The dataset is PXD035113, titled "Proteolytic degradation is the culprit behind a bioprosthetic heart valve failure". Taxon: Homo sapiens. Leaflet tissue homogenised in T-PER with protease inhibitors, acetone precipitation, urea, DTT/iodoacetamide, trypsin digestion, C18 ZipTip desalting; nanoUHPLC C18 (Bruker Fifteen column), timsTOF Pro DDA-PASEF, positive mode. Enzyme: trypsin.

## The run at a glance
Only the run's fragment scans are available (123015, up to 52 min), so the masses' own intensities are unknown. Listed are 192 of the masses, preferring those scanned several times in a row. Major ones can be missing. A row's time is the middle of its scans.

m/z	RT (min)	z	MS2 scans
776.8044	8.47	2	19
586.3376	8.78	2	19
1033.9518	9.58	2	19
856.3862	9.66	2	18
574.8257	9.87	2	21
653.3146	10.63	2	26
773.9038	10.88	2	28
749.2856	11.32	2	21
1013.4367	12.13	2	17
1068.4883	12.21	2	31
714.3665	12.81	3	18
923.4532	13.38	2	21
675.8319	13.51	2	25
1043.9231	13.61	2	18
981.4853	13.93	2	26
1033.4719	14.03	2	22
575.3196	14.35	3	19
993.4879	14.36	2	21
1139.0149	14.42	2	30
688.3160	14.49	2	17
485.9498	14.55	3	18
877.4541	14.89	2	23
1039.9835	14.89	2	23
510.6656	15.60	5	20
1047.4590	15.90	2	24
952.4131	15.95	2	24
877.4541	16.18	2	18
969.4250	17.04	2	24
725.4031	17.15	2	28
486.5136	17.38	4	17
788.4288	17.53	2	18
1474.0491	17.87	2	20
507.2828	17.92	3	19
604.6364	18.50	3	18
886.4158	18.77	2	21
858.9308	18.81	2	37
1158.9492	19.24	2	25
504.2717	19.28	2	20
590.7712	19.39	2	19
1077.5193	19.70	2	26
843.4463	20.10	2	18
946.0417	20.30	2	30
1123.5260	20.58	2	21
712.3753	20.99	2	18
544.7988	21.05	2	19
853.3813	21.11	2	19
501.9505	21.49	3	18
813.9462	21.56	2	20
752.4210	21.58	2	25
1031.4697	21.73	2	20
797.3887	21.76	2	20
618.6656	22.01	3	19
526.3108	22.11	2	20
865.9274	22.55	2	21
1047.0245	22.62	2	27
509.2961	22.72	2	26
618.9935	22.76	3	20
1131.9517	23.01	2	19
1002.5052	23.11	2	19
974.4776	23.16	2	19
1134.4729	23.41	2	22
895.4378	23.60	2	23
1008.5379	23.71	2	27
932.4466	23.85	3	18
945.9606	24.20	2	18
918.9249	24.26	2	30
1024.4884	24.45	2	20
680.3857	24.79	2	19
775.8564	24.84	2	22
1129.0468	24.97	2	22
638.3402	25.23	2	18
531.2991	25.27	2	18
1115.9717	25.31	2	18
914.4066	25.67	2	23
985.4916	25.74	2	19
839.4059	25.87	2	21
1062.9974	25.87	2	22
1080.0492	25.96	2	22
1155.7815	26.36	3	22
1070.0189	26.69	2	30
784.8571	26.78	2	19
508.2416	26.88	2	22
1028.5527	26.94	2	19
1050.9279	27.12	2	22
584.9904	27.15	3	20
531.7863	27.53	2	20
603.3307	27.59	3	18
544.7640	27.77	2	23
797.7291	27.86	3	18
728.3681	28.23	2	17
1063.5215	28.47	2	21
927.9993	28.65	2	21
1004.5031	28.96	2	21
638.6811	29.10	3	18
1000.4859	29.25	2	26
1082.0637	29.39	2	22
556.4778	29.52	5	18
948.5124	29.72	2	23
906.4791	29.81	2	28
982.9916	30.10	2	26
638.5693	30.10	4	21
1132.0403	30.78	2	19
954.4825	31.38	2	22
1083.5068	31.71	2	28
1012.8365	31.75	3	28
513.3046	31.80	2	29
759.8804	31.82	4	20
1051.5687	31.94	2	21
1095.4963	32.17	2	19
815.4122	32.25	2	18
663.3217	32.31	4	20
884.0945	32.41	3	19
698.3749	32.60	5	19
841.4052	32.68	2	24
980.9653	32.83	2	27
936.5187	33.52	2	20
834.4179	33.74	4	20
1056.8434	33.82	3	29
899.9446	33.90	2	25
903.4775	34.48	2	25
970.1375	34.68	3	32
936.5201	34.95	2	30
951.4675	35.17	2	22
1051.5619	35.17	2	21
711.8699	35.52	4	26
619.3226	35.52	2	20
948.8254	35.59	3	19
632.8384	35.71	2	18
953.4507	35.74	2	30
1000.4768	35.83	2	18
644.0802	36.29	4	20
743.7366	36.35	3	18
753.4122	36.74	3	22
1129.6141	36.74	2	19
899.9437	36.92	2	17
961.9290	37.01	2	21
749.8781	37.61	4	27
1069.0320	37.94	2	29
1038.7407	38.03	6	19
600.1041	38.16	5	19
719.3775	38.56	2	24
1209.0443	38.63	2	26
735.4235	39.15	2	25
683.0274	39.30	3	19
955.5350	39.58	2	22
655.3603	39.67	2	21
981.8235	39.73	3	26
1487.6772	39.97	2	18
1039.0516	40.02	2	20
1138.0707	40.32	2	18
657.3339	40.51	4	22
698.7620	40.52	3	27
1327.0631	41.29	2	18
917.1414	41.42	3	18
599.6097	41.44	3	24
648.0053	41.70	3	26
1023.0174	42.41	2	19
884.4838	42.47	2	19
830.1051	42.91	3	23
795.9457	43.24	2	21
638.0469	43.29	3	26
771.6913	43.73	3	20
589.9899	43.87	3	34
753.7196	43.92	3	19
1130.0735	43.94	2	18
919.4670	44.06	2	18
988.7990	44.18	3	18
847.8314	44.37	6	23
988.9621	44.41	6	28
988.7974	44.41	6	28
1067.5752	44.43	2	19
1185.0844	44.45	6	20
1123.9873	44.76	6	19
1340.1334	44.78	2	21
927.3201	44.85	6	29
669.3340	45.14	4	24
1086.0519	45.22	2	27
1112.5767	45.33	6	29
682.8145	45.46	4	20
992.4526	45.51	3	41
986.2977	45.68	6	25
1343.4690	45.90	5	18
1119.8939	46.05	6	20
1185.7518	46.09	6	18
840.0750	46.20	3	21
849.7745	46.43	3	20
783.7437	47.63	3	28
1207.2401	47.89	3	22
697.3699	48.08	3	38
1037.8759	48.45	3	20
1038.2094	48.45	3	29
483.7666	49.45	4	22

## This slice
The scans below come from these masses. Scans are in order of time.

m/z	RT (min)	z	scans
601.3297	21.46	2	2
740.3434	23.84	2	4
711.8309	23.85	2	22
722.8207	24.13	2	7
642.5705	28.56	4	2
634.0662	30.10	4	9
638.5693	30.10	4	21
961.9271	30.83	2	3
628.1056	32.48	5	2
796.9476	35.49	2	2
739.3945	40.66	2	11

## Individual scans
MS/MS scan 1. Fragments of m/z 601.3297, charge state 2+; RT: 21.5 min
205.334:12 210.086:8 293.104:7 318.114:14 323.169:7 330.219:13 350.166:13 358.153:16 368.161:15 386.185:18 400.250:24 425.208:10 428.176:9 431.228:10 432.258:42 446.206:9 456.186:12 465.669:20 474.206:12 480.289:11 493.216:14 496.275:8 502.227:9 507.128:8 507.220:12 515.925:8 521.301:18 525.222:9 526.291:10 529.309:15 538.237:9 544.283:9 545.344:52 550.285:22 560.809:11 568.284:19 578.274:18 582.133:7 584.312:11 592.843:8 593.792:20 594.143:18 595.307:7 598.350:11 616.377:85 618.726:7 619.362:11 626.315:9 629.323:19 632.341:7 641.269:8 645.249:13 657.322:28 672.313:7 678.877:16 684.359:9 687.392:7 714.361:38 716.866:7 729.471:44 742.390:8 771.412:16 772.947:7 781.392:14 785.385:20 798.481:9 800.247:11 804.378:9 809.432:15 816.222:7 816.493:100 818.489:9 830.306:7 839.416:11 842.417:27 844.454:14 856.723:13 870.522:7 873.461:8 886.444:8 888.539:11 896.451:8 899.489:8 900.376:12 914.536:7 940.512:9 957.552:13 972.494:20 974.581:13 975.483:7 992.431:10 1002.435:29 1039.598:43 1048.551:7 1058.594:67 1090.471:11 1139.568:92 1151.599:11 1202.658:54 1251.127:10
ID: SGT[Dehydrated]SASLAISGLR
Estimated probability: 0.75
Close rivals: S[Dehydrated]GTSASLAISGLR, 0.10
Matched peaks for the first candidate:
- b3-H2O, 210.086
- b5-H2O, 368.161
- y4, 432.258
- y11(2+), 529.309
- y5, 545.344
- y6, 616.377
- b8, 657.322
- y7, 729.471
- y8-H2O, 798.481
- y8, 816.493
- b10-H2O, 839.416
- b11-H2O, 896.451
- y10-NH3, 957.552
- y10, 974.581
- y11-H2O, 1039.598

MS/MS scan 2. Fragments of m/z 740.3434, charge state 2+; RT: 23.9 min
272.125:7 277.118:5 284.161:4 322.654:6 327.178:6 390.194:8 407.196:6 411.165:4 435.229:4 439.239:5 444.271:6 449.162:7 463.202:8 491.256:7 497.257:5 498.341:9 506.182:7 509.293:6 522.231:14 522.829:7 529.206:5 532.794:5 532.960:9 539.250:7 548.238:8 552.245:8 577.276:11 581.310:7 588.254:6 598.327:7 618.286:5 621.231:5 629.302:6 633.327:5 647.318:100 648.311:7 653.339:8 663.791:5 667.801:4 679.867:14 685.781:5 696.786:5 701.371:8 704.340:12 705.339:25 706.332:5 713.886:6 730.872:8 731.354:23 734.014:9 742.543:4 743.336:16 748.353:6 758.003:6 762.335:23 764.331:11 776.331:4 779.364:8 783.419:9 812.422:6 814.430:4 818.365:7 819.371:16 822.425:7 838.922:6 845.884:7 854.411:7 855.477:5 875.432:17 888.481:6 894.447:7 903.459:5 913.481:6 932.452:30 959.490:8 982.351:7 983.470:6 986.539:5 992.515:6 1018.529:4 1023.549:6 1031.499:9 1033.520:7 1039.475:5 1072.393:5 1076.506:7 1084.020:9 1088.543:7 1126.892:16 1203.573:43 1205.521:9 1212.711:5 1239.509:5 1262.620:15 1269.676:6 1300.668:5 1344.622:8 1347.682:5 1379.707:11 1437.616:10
ID: FEDGVLD[Carbamidomethyl]PDYPR
Estimated probability: 0.70
Close rivals: nothing close
Matched peaks:
- internal DGV, 272.125
- b2, 277.118
- y3, 435.229
- b4, 449.162
- b5, 548.238
- y5-H2O, 629.302
- y5, 647.318
- p-H2O(2+), 731.354
- y6, 819.371
- y7, 932.452
- y8, 1031.499
- y9, 1088.543
- y10, 1203.573

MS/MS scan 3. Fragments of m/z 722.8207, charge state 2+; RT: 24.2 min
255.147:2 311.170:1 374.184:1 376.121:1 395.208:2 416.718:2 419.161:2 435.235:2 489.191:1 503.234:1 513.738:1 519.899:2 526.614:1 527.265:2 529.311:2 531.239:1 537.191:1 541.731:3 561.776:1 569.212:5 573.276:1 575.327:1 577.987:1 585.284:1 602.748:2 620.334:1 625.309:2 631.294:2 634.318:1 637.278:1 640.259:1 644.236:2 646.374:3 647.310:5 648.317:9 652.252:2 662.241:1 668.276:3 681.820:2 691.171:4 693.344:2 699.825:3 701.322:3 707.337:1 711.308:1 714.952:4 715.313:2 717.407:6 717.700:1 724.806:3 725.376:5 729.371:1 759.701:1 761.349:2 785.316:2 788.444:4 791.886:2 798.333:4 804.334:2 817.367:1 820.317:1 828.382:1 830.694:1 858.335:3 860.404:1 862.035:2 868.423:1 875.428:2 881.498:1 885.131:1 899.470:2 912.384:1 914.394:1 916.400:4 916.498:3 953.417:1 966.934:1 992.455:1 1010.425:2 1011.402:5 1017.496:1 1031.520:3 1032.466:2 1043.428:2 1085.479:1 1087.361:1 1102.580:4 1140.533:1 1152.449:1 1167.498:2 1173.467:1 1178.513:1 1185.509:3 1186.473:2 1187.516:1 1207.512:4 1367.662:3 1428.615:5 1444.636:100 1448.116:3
ID: no confident match

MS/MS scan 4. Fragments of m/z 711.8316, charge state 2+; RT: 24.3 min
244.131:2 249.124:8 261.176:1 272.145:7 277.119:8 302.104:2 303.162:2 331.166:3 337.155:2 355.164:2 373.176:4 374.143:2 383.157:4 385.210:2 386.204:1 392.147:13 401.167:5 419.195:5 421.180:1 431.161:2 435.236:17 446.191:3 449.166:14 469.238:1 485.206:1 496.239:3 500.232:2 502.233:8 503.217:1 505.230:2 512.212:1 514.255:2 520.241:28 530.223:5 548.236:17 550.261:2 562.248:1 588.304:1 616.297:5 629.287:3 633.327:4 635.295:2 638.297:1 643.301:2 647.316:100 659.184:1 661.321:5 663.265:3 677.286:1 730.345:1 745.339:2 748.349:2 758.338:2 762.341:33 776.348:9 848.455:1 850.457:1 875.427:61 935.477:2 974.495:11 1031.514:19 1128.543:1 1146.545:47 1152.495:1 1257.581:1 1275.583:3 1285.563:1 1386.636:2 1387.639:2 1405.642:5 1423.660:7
ID: FEDGVLDPDYPR
Estimated probability: 0.99
Close rivals: nothing close
Matched peaks:
- a2, 249.124
- b2, 277.119
- internal DGVL, 385.210
- b3, 392.147
- internal EDGV, 401.167
- b4-H2O, 431.161
- y3, 435.236
- b4, 449.166
- a5, 520.241
- b5-H2O, 530.223
- b5, 548.236
- y4, 550.261
- y11-H2O(2+), 629.287
- a6, 633.327
- y11(2+), 638.297
- y5, 647.316
- b6, 661.321
- a7, 748.349
- b7-H2O, 758.338
- y6, 762.341
- b7, 776.348
- y7, 875.427
- y8, 974.495
- y9, 1031.514
- y10-H2O, 1128.543
- y10, 1146.545
- y11-H2O, 1257.581
- y11, 1275.583

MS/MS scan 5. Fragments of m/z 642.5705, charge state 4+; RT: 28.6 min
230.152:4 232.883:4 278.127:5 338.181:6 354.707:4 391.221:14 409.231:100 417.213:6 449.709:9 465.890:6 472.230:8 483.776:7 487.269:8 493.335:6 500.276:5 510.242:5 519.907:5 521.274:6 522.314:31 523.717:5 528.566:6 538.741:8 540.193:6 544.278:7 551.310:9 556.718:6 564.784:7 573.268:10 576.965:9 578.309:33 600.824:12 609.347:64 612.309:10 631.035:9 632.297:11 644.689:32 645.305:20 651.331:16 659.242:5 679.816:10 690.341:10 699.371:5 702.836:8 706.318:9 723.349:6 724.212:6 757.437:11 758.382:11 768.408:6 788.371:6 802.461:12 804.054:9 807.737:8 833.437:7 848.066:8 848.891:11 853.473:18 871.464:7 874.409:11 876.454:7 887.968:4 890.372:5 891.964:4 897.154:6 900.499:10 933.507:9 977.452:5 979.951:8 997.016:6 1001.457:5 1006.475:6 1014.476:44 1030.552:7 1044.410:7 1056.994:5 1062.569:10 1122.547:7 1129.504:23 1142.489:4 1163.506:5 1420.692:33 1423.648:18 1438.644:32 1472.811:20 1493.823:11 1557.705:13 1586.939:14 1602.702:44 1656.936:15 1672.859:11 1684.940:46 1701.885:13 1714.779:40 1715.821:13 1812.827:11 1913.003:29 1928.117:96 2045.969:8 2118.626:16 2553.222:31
ID: FFTREP[Oxidation]QDTYHYLPFSLPHR
Estimated probability: 0.20
Close rivals: FFTREPQDTYH[Oxidation]YLPFSLPHR, 0.10
Matched peaks for the first candidate:
- y3-H2O, 391.221
- y3, 409.231
- y8(2+), 483.776
- b8-H2O(2+), 510.242
- internal YLPF, 521.274
- y4, 522.314
- y5, 609.347
- y18(3+), 758.382
- b13-H2O(2+), 848.891
- y7, 853.473
- b15(2+), 979.951
- b16-H2O(2+), 1014.476
- b11, 1438.644
- b13, 1714.779
- b16, 2045.969

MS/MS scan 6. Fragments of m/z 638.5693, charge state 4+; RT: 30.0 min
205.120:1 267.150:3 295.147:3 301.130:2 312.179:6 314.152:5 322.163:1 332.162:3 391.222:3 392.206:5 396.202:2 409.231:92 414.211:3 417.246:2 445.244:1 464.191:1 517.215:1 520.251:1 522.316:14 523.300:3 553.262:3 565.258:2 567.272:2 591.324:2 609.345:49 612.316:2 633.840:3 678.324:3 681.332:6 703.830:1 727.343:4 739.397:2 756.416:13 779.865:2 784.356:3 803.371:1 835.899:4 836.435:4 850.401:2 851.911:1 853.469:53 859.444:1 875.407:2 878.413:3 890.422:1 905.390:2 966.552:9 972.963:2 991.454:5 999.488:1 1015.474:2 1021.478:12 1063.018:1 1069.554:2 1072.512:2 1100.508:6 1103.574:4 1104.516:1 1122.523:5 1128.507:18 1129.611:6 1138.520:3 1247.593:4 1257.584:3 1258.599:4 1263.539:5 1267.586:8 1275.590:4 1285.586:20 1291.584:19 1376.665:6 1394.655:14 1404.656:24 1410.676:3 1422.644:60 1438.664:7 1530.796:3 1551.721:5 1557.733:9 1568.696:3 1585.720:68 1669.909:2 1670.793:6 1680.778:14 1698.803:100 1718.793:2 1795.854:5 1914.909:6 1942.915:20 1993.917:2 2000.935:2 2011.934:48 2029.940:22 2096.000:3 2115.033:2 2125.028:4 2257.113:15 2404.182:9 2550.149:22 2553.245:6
ID: FFTREPQDTYHYLPFSLPHR
Estimated probability: 0.99
Close rivals: nothing close
Matched peaks:
- y3(2+), 205.120
- a2, 267.150
- b2, 295.147
- internal YH, 301.130
- y2, 312.179
- b5-H2O(2+), 332.162
- y3-H2O, 391.222
- y3-NH3, 392.206
- y3, 409.231
- internal HYL, 414.211
- internal LPFS, 445.244
- internal YHY, 464.191
- y4, 522.316
- y5, 609.345
- y10(2+), 633.840
- b5, 681.332
- y6-NH3, 739.397
- y6, 756.416
- b12-H2O(2+), 784.356
- y7-NH3, 836.435
- y7, 853.469
- y8, 966.552
- b16(2+), 1015.474
- b8, 1021.478
- b17-H2O(2+), 1063.018
- b9-H2O, 1104.516
- b9, 1122.523
- y9, 1129.611
- a10, 1257.584
- b10-H2O, 1267.586
- b10, 1285.586
- a11, 1394.655
- b11-H2O, 1404.656
- b11, 1422.644
- y12, 1530.796
- b12-NH3, 1568.696
- b12, 1585.720
- a13, 1670.793
- b13-H2O, 1680.778
- b13, 1698.803
- b14, 1795.854
- a15, 1914.909
- b15, 1942.915
- b16-H2O, 2011.934
- b16, 2029.940
- b17-H2O, 2125.028
- y18, 2257.113
- y19, 2404.182

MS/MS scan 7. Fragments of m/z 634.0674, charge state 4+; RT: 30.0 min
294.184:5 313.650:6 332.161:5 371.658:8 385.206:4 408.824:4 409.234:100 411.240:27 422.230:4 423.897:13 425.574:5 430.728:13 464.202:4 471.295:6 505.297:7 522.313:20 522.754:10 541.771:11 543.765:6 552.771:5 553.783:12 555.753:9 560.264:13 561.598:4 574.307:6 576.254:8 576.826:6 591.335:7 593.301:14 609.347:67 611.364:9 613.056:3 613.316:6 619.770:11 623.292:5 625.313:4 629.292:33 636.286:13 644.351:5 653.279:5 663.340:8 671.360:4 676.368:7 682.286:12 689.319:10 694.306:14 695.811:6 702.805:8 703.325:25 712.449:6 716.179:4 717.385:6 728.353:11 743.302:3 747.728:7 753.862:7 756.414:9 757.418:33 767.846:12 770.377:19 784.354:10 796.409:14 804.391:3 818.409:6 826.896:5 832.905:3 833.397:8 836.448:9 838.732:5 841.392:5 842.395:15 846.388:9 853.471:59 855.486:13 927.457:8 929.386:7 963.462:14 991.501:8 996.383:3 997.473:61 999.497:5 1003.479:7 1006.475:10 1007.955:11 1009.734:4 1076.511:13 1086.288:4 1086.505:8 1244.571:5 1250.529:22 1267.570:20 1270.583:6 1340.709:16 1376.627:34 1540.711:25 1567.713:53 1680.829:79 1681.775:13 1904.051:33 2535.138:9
ID: FFT[Dehydrated]REPQDTYHYLPFSLPHR
Estimated probability: 0.30
Close rivals: FFTRE[Dehydrated]PQDTYHYLPFSLPHR, 0.25; FFTREPQD[Dehydrated]TYHYLPFSLPHR, 0.20; FFTREPQDT[Dehydrated]YHYLPFSLPHR, 0.05
Matched peaks for the first candidate:
- b5(2+), 332.161
- y3, 409.234
- y4-NH3, 505.297
- y4, 522.313
- y5-H2O, 591.335
- y5, 609.347
- b11-NH3(2+), 694.306
- y6, 756.414
- b12(2+), 784.354
- y7-NH3, 836.448
- y7, 853.471
- y15-NH3(2+), 927.457
- y16-H2O(2+), 991.501
- b16-H2O(2+), 997.473
- b8, 1003.479
- b16(2+), 1006.475
- b9-H2O, 1086.505
- b10-NH3, 1250.529
- b10, 1267.570
- b12, 1567.713

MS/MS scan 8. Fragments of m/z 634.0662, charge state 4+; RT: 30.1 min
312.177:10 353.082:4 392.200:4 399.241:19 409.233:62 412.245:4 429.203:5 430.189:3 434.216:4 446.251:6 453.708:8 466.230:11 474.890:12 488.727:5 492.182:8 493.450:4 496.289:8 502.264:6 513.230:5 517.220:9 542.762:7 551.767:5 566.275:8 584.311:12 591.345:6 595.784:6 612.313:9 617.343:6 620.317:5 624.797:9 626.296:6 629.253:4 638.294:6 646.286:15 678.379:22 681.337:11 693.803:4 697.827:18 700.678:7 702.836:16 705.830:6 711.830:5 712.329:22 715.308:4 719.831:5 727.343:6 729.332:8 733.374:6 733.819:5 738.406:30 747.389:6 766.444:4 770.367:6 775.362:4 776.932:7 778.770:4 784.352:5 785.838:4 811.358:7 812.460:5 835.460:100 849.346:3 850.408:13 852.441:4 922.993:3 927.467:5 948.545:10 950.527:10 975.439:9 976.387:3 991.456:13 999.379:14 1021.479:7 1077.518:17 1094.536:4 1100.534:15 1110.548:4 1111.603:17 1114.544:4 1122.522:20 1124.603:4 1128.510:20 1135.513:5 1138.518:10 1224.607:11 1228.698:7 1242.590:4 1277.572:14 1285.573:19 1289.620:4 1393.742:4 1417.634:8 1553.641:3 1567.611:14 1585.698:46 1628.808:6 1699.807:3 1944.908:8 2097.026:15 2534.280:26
Against scan 6, the neutral mass is about 18.01 Da lighter. Recurring here: scan 6's b5, b8, b9, b10, b12, y2 and y3. Shifted by that mass: scan 6's y5 to 591.345, y6 to 738.406, y7 to 835.460, y8 to 948.545, y9 to 1111.603.
ID: FFTREPQDTYHYLPFS[Dehydrated]LPHR
Estimated probability: 0.85
Close rivals: nothing close
Matched peaks:
- y2, 312.177
- y3-NH3, 392.200
- y3, 409.233
- b11(3+), 474.890
- y5, 591.345
- b5, 681.337
- b11(2+), 711.830
- y6, 738.406
- b12-H2O(2+), 784.352
- y7, 835.460
- y8, 948.545
- b8, 1021.479
- a9, 1094.536
- y9, 1111.603
- b9, 1122.522
- b10, 1285.573
- y11-H2O, 1393.742
- b12, 1585.698

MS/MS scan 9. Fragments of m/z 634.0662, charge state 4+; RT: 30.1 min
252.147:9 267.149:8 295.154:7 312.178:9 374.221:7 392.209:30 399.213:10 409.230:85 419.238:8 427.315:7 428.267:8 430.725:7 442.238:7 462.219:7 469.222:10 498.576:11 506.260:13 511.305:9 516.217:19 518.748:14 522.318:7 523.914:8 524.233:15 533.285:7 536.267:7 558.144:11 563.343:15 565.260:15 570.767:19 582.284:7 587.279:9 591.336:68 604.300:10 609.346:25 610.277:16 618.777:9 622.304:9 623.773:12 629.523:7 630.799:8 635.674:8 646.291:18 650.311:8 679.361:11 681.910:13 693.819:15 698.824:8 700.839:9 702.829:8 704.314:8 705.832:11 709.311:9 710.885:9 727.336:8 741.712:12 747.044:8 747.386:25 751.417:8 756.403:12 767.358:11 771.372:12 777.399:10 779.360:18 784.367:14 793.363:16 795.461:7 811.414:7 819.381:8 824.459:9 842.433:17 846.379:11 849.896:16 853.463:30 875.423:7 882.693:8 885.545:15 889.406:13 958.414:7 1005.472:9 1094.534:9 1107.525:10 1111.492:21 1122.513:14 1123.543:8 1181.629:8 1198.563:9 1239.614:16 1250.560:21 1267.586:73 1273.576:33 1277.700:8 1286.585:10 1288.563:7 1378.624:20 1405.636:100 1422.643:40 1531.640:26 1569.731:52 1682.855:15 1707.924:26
ID: unidentified

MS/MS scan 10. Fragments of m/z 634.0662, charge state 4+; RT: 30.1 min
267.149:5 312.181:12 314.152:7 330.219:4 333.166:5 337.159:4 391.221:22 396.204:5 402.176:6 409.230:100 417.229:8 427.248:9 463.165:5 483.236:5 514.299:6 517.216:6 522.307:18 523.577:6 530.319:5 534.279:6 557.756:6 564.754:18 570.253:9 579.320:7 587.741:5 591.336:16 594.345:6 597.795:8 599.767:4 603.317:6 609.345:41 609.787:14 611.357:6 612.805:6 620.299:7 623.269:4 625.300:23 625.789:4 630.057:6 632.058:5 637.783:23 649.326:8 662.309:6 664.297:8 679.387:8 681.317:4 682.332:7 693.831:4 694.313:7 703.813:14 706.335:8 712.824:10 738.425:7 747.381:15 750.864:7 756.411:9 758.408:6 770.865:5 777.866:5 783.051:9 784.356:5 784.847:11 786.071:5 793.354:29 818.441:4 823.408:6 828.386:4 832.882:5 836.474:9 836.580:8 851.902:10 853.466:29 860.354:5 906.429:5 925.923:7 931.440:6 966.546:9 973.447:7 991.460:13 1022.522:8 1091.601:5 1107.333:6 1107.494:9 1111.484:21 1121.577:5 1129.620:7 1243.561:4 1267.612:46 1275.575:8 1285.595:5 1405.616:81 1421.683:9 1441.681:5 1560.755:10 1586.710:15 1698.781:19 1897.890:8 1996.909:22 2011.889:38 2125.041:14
Compared with scan 6, this peptide measures about 18.01 Da lighter. Recurring here: that scan's y2, y3, y4, y5, y6, y7, y8 and y9.
ID: FFT[Dehydrated]REPQDTYHYLPFSLPHR
Estimated probability: 0.60
Close rivals: FFTRE[Dehydrated]PQDTYHYLPFSLPHR, 0.15; FFTREPQDT[Dehydrated]YHYLPFSLPHR, 0.05
Matched peaks for the first candidate:
- a2, 267.149
- y2, 312.181
- y3-H2O, 391.221
- internal TYH, 402.176
- y3, 409.230
- y4, 522.307
- b4, 534.279
- y5-H2O, 591.336
- y5, 609.345
- b10-NH3(2+), 625.789
- b11-NH3(2+), 694.313
- y6, 756.411
- b12(2+), 784.356
- y13(2+), 823.408
- y7, 853.466
- y8, 966.546
- y9, 1129.620
- b17, 2125.041

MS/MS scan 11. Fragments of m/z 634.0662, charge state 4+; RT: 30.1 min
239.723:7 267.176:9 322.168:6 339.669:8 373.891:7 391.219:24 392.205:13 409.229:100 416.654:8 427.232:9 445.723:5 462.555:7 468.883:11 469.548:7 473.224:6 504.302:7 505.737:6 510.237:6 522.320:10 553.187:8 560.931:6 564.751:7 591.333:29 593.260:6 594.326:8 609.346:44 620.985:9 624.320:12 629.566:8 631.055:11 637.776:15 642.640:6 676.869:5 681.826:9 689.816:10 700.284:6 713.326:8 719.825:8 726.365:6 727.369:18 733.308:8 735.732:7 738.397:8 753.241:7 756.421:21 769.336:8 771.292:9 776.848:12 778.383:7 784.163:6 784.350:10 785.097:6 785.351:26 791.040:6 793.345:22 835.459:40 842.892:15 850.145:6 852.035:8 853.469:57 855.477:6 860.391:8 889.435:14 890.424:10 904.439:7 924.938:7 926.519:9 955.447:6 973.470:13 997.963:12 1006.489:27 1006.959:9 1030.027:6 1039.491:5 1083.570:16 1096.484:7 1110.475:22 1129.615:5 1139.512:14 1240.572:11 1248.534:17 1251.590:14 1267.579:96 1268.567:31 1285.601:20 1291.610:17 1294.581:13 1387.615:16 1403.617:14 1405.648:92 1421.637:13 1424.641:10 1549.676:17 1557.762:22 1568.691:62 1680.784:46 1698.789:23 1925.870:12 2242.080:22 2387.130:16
ID: FFTREPQDT[Dehydrated]YHYLPFSLPHR
Estimated probability: 0.15
Close rivals: FFTREPQD[Dehydrated]TYHYLPFSLPHR, 0.10; FFT[Dehydrated]REPQDTYHYLPFSLPHR, 0.05
Matched peaks for the first candidate:
- y3-H2O, 391.219
- y3-NH3, 392.205
- y3, 409.229
- y7(2+), 427.232
- b11(3+), 468.883
- y4-H2O, 504.302
- y4, 522.320
- b13(3+), 560.931
- y5-H2O, 591.333
- y5, 609.346
- p-H2O(4+), 629.566
- y6-H2O, 738.397
- y6, 756.421
- b6, 778.383
- b12(2+), 784.350
- y7-H2O, 835.459
- y7, 853.469
- b14(2+), 889.435
- b16-NH3(2+), 997.963
- b16(2+), 1006.489
- y9, 1129.615
- b10, 1267.579
- b11-NH3, 1387.615
- b12-H2O, 1549.676
- b13, 1680.784

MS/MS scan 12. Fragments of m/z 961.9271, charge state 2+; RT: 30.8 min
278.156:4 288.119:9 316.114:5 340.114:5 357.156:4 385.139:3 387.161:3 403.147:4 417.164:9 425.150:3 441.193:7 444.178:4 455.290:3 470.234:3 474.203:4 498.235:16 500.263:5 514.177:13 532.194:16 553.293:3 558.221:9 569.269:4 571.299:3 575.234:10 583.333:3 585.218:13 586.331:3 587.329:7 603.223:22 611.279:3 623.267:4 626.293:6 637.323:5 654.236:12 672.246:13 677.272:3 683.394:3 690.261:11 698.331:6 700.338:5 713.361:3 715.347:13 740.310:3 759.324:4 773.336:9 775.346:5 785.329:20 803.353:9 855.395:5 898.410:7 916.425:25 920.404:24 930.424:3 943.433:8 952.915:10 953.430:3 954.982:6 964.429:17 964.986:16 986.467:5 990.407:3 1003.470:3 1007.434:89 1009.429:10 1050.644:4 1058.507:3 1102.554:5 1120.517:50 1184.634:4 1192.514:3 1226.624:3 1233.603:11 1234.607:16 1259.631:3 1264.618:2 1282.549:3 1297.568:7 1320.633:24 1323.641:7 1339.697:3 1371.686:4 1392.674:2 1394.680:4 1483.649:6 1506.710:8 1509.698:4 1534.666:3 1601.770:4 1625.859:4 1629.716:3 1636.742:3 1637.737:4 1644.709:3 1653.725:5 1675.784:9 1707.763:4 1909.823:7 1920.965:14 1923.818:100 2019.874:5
ID: SEAEDASLLSFM[Oxidation]QGYMK
Estimated probability: 0.99
Close rivals: nothing close
Matched peaks:
- y2, 278.156
- b3, 288.119
- internal AED, 316.114
- internal EDAS, 403.147
- b4, 417.164
- y4, 498.235
- b5-H2O, 514.177
- b5, 532.194
- a6, 575.234
- b6-H2O, 585.218
- b6, 603.223
- y5, 626.293
- b7-H2O, 672.246
- b7, 690.261
- y6, 773.336
- a8, 775.346
- b8-H2O, 785.329
- b8, 803.353
- b9-H2O, 898.410
- b9, 916.425
- y7, 920.404
- y8-CH4SO, 943.433
- p-H2O(2+), 952.915
- p-NH3(2+), 953.430
- y8-NH3, 990.407
- b10, 1003.470
- y8, 1007.434
- y9, 1120.517
- y10, 1233.603
- y10+i, 1234.607
- b12, 1297.568
- y11, 1320.633
- y13, 1506.710

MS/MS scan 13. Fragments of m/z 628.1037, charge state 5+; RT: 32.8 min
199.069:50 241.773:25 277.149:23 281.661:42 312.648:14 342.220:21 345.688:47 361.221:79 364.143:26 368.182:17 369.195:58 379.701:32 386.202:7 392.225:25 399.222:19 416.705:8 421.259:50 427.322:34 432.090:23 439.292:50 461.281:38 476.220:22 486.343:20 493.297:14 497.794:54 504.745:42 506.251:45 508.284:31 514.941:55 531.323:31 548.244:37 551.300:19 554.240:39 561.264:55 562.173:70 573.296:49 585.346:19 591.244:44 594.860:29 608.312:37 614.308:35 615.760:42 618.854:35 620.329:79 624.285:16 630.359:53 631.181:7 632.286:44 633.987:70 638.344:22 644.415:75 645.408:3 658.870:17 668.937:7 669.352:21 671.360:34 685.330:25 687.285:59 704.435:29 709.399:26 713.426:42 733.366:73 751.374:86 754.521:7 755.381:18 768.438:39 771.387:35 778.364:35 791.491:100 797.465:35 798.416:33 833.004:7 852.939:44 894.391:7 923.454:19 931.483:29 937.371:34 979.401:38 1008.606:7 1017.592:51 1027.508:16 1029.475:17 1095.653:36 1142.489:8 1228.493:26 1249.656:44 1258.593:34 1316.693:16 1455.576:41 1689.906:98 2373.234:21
ID: FQHQTLEN[Deamidated]GYDVYHSPQYHFLVSLGR
Estimated probability: 0.55
Close rivals: nothing close
Matched peaks:
- b5-H2O(2+), 312.648
- b6-H2O(2+), 369.195
- y5, 531.323
- b5-H2O, 624.285
- y6, 644.415
- y11(2+), 658.870
- b6, 755.381
- y7, 791.491
- y11, 1316.693

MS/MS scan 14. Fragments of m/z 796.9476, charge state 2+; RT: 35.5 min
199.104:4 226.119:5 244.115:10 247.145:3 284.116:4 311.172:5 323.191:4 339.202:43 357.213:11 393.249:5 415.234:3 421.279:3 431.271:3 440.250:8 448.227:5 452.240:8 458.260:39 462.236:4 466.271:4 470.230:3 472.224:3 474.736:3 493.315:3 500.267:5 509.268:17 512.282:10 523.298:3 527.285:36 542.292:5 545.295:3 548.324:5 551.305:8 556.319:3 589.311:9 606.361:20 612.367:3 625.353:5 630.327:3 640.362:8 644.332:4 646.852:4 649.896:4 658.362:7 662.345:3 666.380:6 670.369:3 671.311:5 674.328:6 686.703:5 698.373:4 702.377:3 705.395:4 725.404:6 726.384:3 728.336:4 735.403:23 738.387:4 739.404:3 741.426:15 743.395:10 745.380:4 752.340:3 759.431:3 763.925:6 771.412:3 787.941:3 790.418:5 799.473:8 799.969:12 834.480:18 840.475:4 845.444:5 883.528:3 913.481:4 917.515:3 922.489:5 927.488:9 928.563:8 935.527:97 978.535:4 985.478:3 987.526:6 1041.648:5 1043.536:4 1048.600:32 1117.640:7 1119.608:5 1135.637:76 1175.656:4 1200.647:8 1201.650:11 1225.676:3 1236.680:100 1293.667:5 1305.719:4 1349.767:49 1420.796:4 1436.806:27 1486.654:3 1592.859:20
ID: [Carbamidomethyl]-VSITSITVENVFVK
Estimated probability: 0.85
Close rivals: nothing close
Matched peaks:
- b2-H2O, 226.119
- internal VF, 247.145
- b3-H2O, 339.202
- b3, 357.213
- y3, 393.249
- b4-H2O, 440.250
- b4, 458.260
- b5-H2O, 527.285
- b5, 545.295
- y5, 606.361
- b6-H2O, 640.362
- y12-H2O(2+), 666.380
- y6, 735.403
- b7, 759.431
- p-H2O(2+), 787.941
- y7, 834.480
- b8-H2O, 840.475
- y8-H2O, 917.515
- y8, 935.527
- b9, 987.526
- y9, 1048.600
- y10-H2O, 1117.640
- y10, 1135.637
- b11, 1200.647
- b11+i, 1201.650
- y11, 1236.680
- y12, 1349.767
- y13, 1436.806

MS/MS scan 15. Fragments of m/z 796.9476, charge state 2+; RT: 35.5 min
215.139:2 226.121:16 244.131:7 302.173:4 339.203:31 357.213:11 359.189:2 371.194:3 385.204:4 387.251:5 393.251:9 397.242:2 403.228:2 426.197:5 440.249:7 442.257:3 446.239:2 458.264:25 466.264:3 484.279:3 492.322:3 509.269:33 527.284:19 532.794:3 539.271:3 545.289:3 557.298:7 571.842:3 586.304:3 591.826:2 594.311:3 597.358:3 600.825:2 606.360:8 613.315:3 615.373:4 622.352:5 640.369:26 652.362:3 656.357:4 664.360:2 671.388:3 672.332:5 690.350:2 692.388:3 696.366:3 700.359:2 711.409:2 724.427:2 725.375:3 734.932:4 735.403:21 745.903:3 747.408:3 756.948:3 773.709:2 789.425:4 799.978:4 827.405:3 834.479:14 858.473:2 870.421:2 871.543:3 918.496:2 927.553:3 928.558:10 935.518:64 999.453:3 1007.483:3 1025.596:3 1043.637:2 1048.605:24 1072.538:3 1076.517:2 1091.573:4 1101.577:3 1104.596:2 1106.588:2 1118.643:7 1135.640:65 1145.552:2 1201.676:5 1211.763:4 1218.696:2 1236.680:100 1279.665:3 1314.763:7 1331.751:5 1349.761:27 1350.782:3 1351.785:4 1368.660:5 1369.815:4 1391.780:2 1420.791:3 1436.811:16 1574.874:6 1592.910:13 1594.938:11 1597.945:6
The same precursor as scan 14 and at about the same time. The peaks in common include that scan's y6, y7, y8, y9, y10, y11, y12 and y13.
ID: [Carbamidomethyl]-VSITSITVENVFVK
Estimated probability: 0.70
Close rivals: nothing close
Matched peaks:
- internal IT, 215.139
- b2-H2O, 226.121
- b2, 244.131
- internal SIT, 302.173
- b3-H2O, 339.203
- b3, 357.213
- y3, 393.251
- b4-H2O, 440.249
- b4, 458.264
- y4, 492.322
- b5-H2O, 527.284
- b5, 545.289
- y5, 606.360
- b6-H2O, 640.369
- y6, 735.403
- y7, 834.479
- y8-NH3, 918.496
- y8, 935.518
- y9, 1048.605
- b10, 1101.577
- y10, 1135.640
- y11-H2O, 1218.696
- y11, 1236.680
- y12-H2O, 1331.751
- y12, 1349.761
- y13, 1436.811

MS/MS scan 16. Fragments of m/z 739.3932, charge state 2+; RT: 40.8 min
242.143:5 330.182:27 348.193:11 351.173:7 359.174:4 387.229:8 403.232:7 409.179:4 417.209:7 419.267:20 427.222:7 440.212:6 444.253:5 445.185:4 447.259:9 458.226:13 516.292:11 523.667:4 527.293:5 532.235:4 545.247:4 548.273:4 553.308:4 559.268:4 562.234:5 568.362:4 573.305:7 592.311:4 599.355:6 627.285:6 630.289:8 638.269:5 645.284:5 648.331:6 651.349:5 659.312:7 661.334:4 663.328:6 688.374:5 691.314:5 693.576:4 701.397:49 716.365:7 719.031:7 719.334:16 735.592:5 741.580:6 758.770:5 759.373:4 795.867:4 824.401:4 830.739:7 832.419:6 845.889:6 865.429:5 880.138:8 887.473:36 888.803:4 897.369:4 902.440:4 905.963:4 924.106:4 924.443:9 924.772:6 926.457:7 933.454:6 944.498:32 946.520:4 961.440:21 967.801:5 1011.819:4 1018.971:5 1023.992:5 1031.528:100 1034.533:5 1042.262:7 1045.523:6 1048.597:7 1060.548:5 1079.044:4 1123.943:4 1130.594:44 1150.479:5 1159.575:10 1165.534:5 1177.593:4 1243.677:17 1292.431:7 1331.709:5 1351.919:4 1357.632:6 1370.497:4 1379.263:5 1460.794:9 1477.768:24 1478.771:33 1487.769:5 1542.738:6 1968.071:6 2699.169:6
ID: FSLVSGWGQLLDR
Estimated probability: 0.99
Close rivals: nothing close
Matched peaks:
- b3-H2O, 330.182
- b3, 348.193
- y3, 403.232
- a4, 419.267
- b4, 447.259
- b6-H2O, 573.305
- y6, 701.397
- b7-H2O, 759.373
- y7, 887.473
- y8, 944.498
- y9, 1031.528
- y10, 1130.594
- y11, 1243.677

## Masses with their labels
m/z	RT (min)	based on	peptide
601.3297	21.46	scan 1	SGT[Dehydrated]SASLAISGLR (site uncertain)
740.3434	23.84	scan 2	FEDGVLD[Carbamidomethyl]PDYPR (uncertain)
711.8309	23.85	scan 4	FEDGVLDPDYPR
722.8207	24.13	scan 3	unlabelled
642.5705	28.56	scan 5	FFTREP[Oxidation]QDTYHYLPFSLPHR (only a guess)
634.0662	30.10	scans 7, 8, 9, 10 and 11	FFTREPQDTYHYLPFS[Dehydrated]LPHR
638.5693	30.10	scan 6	FFTREPQDTYHYLPFSLPHR
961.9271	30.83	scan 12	SEAEDASLLSFM[Oxidation]QGYMK
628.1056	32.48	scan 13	FQHQTLEN[Deamidated]GYDVYHSPQYHFLVSLGR (uncertain)
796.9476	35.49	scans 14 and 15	[Carbamidomethyl]-VSITSITVENVFVK
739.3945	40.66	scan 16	FSLVSGWGQLLDR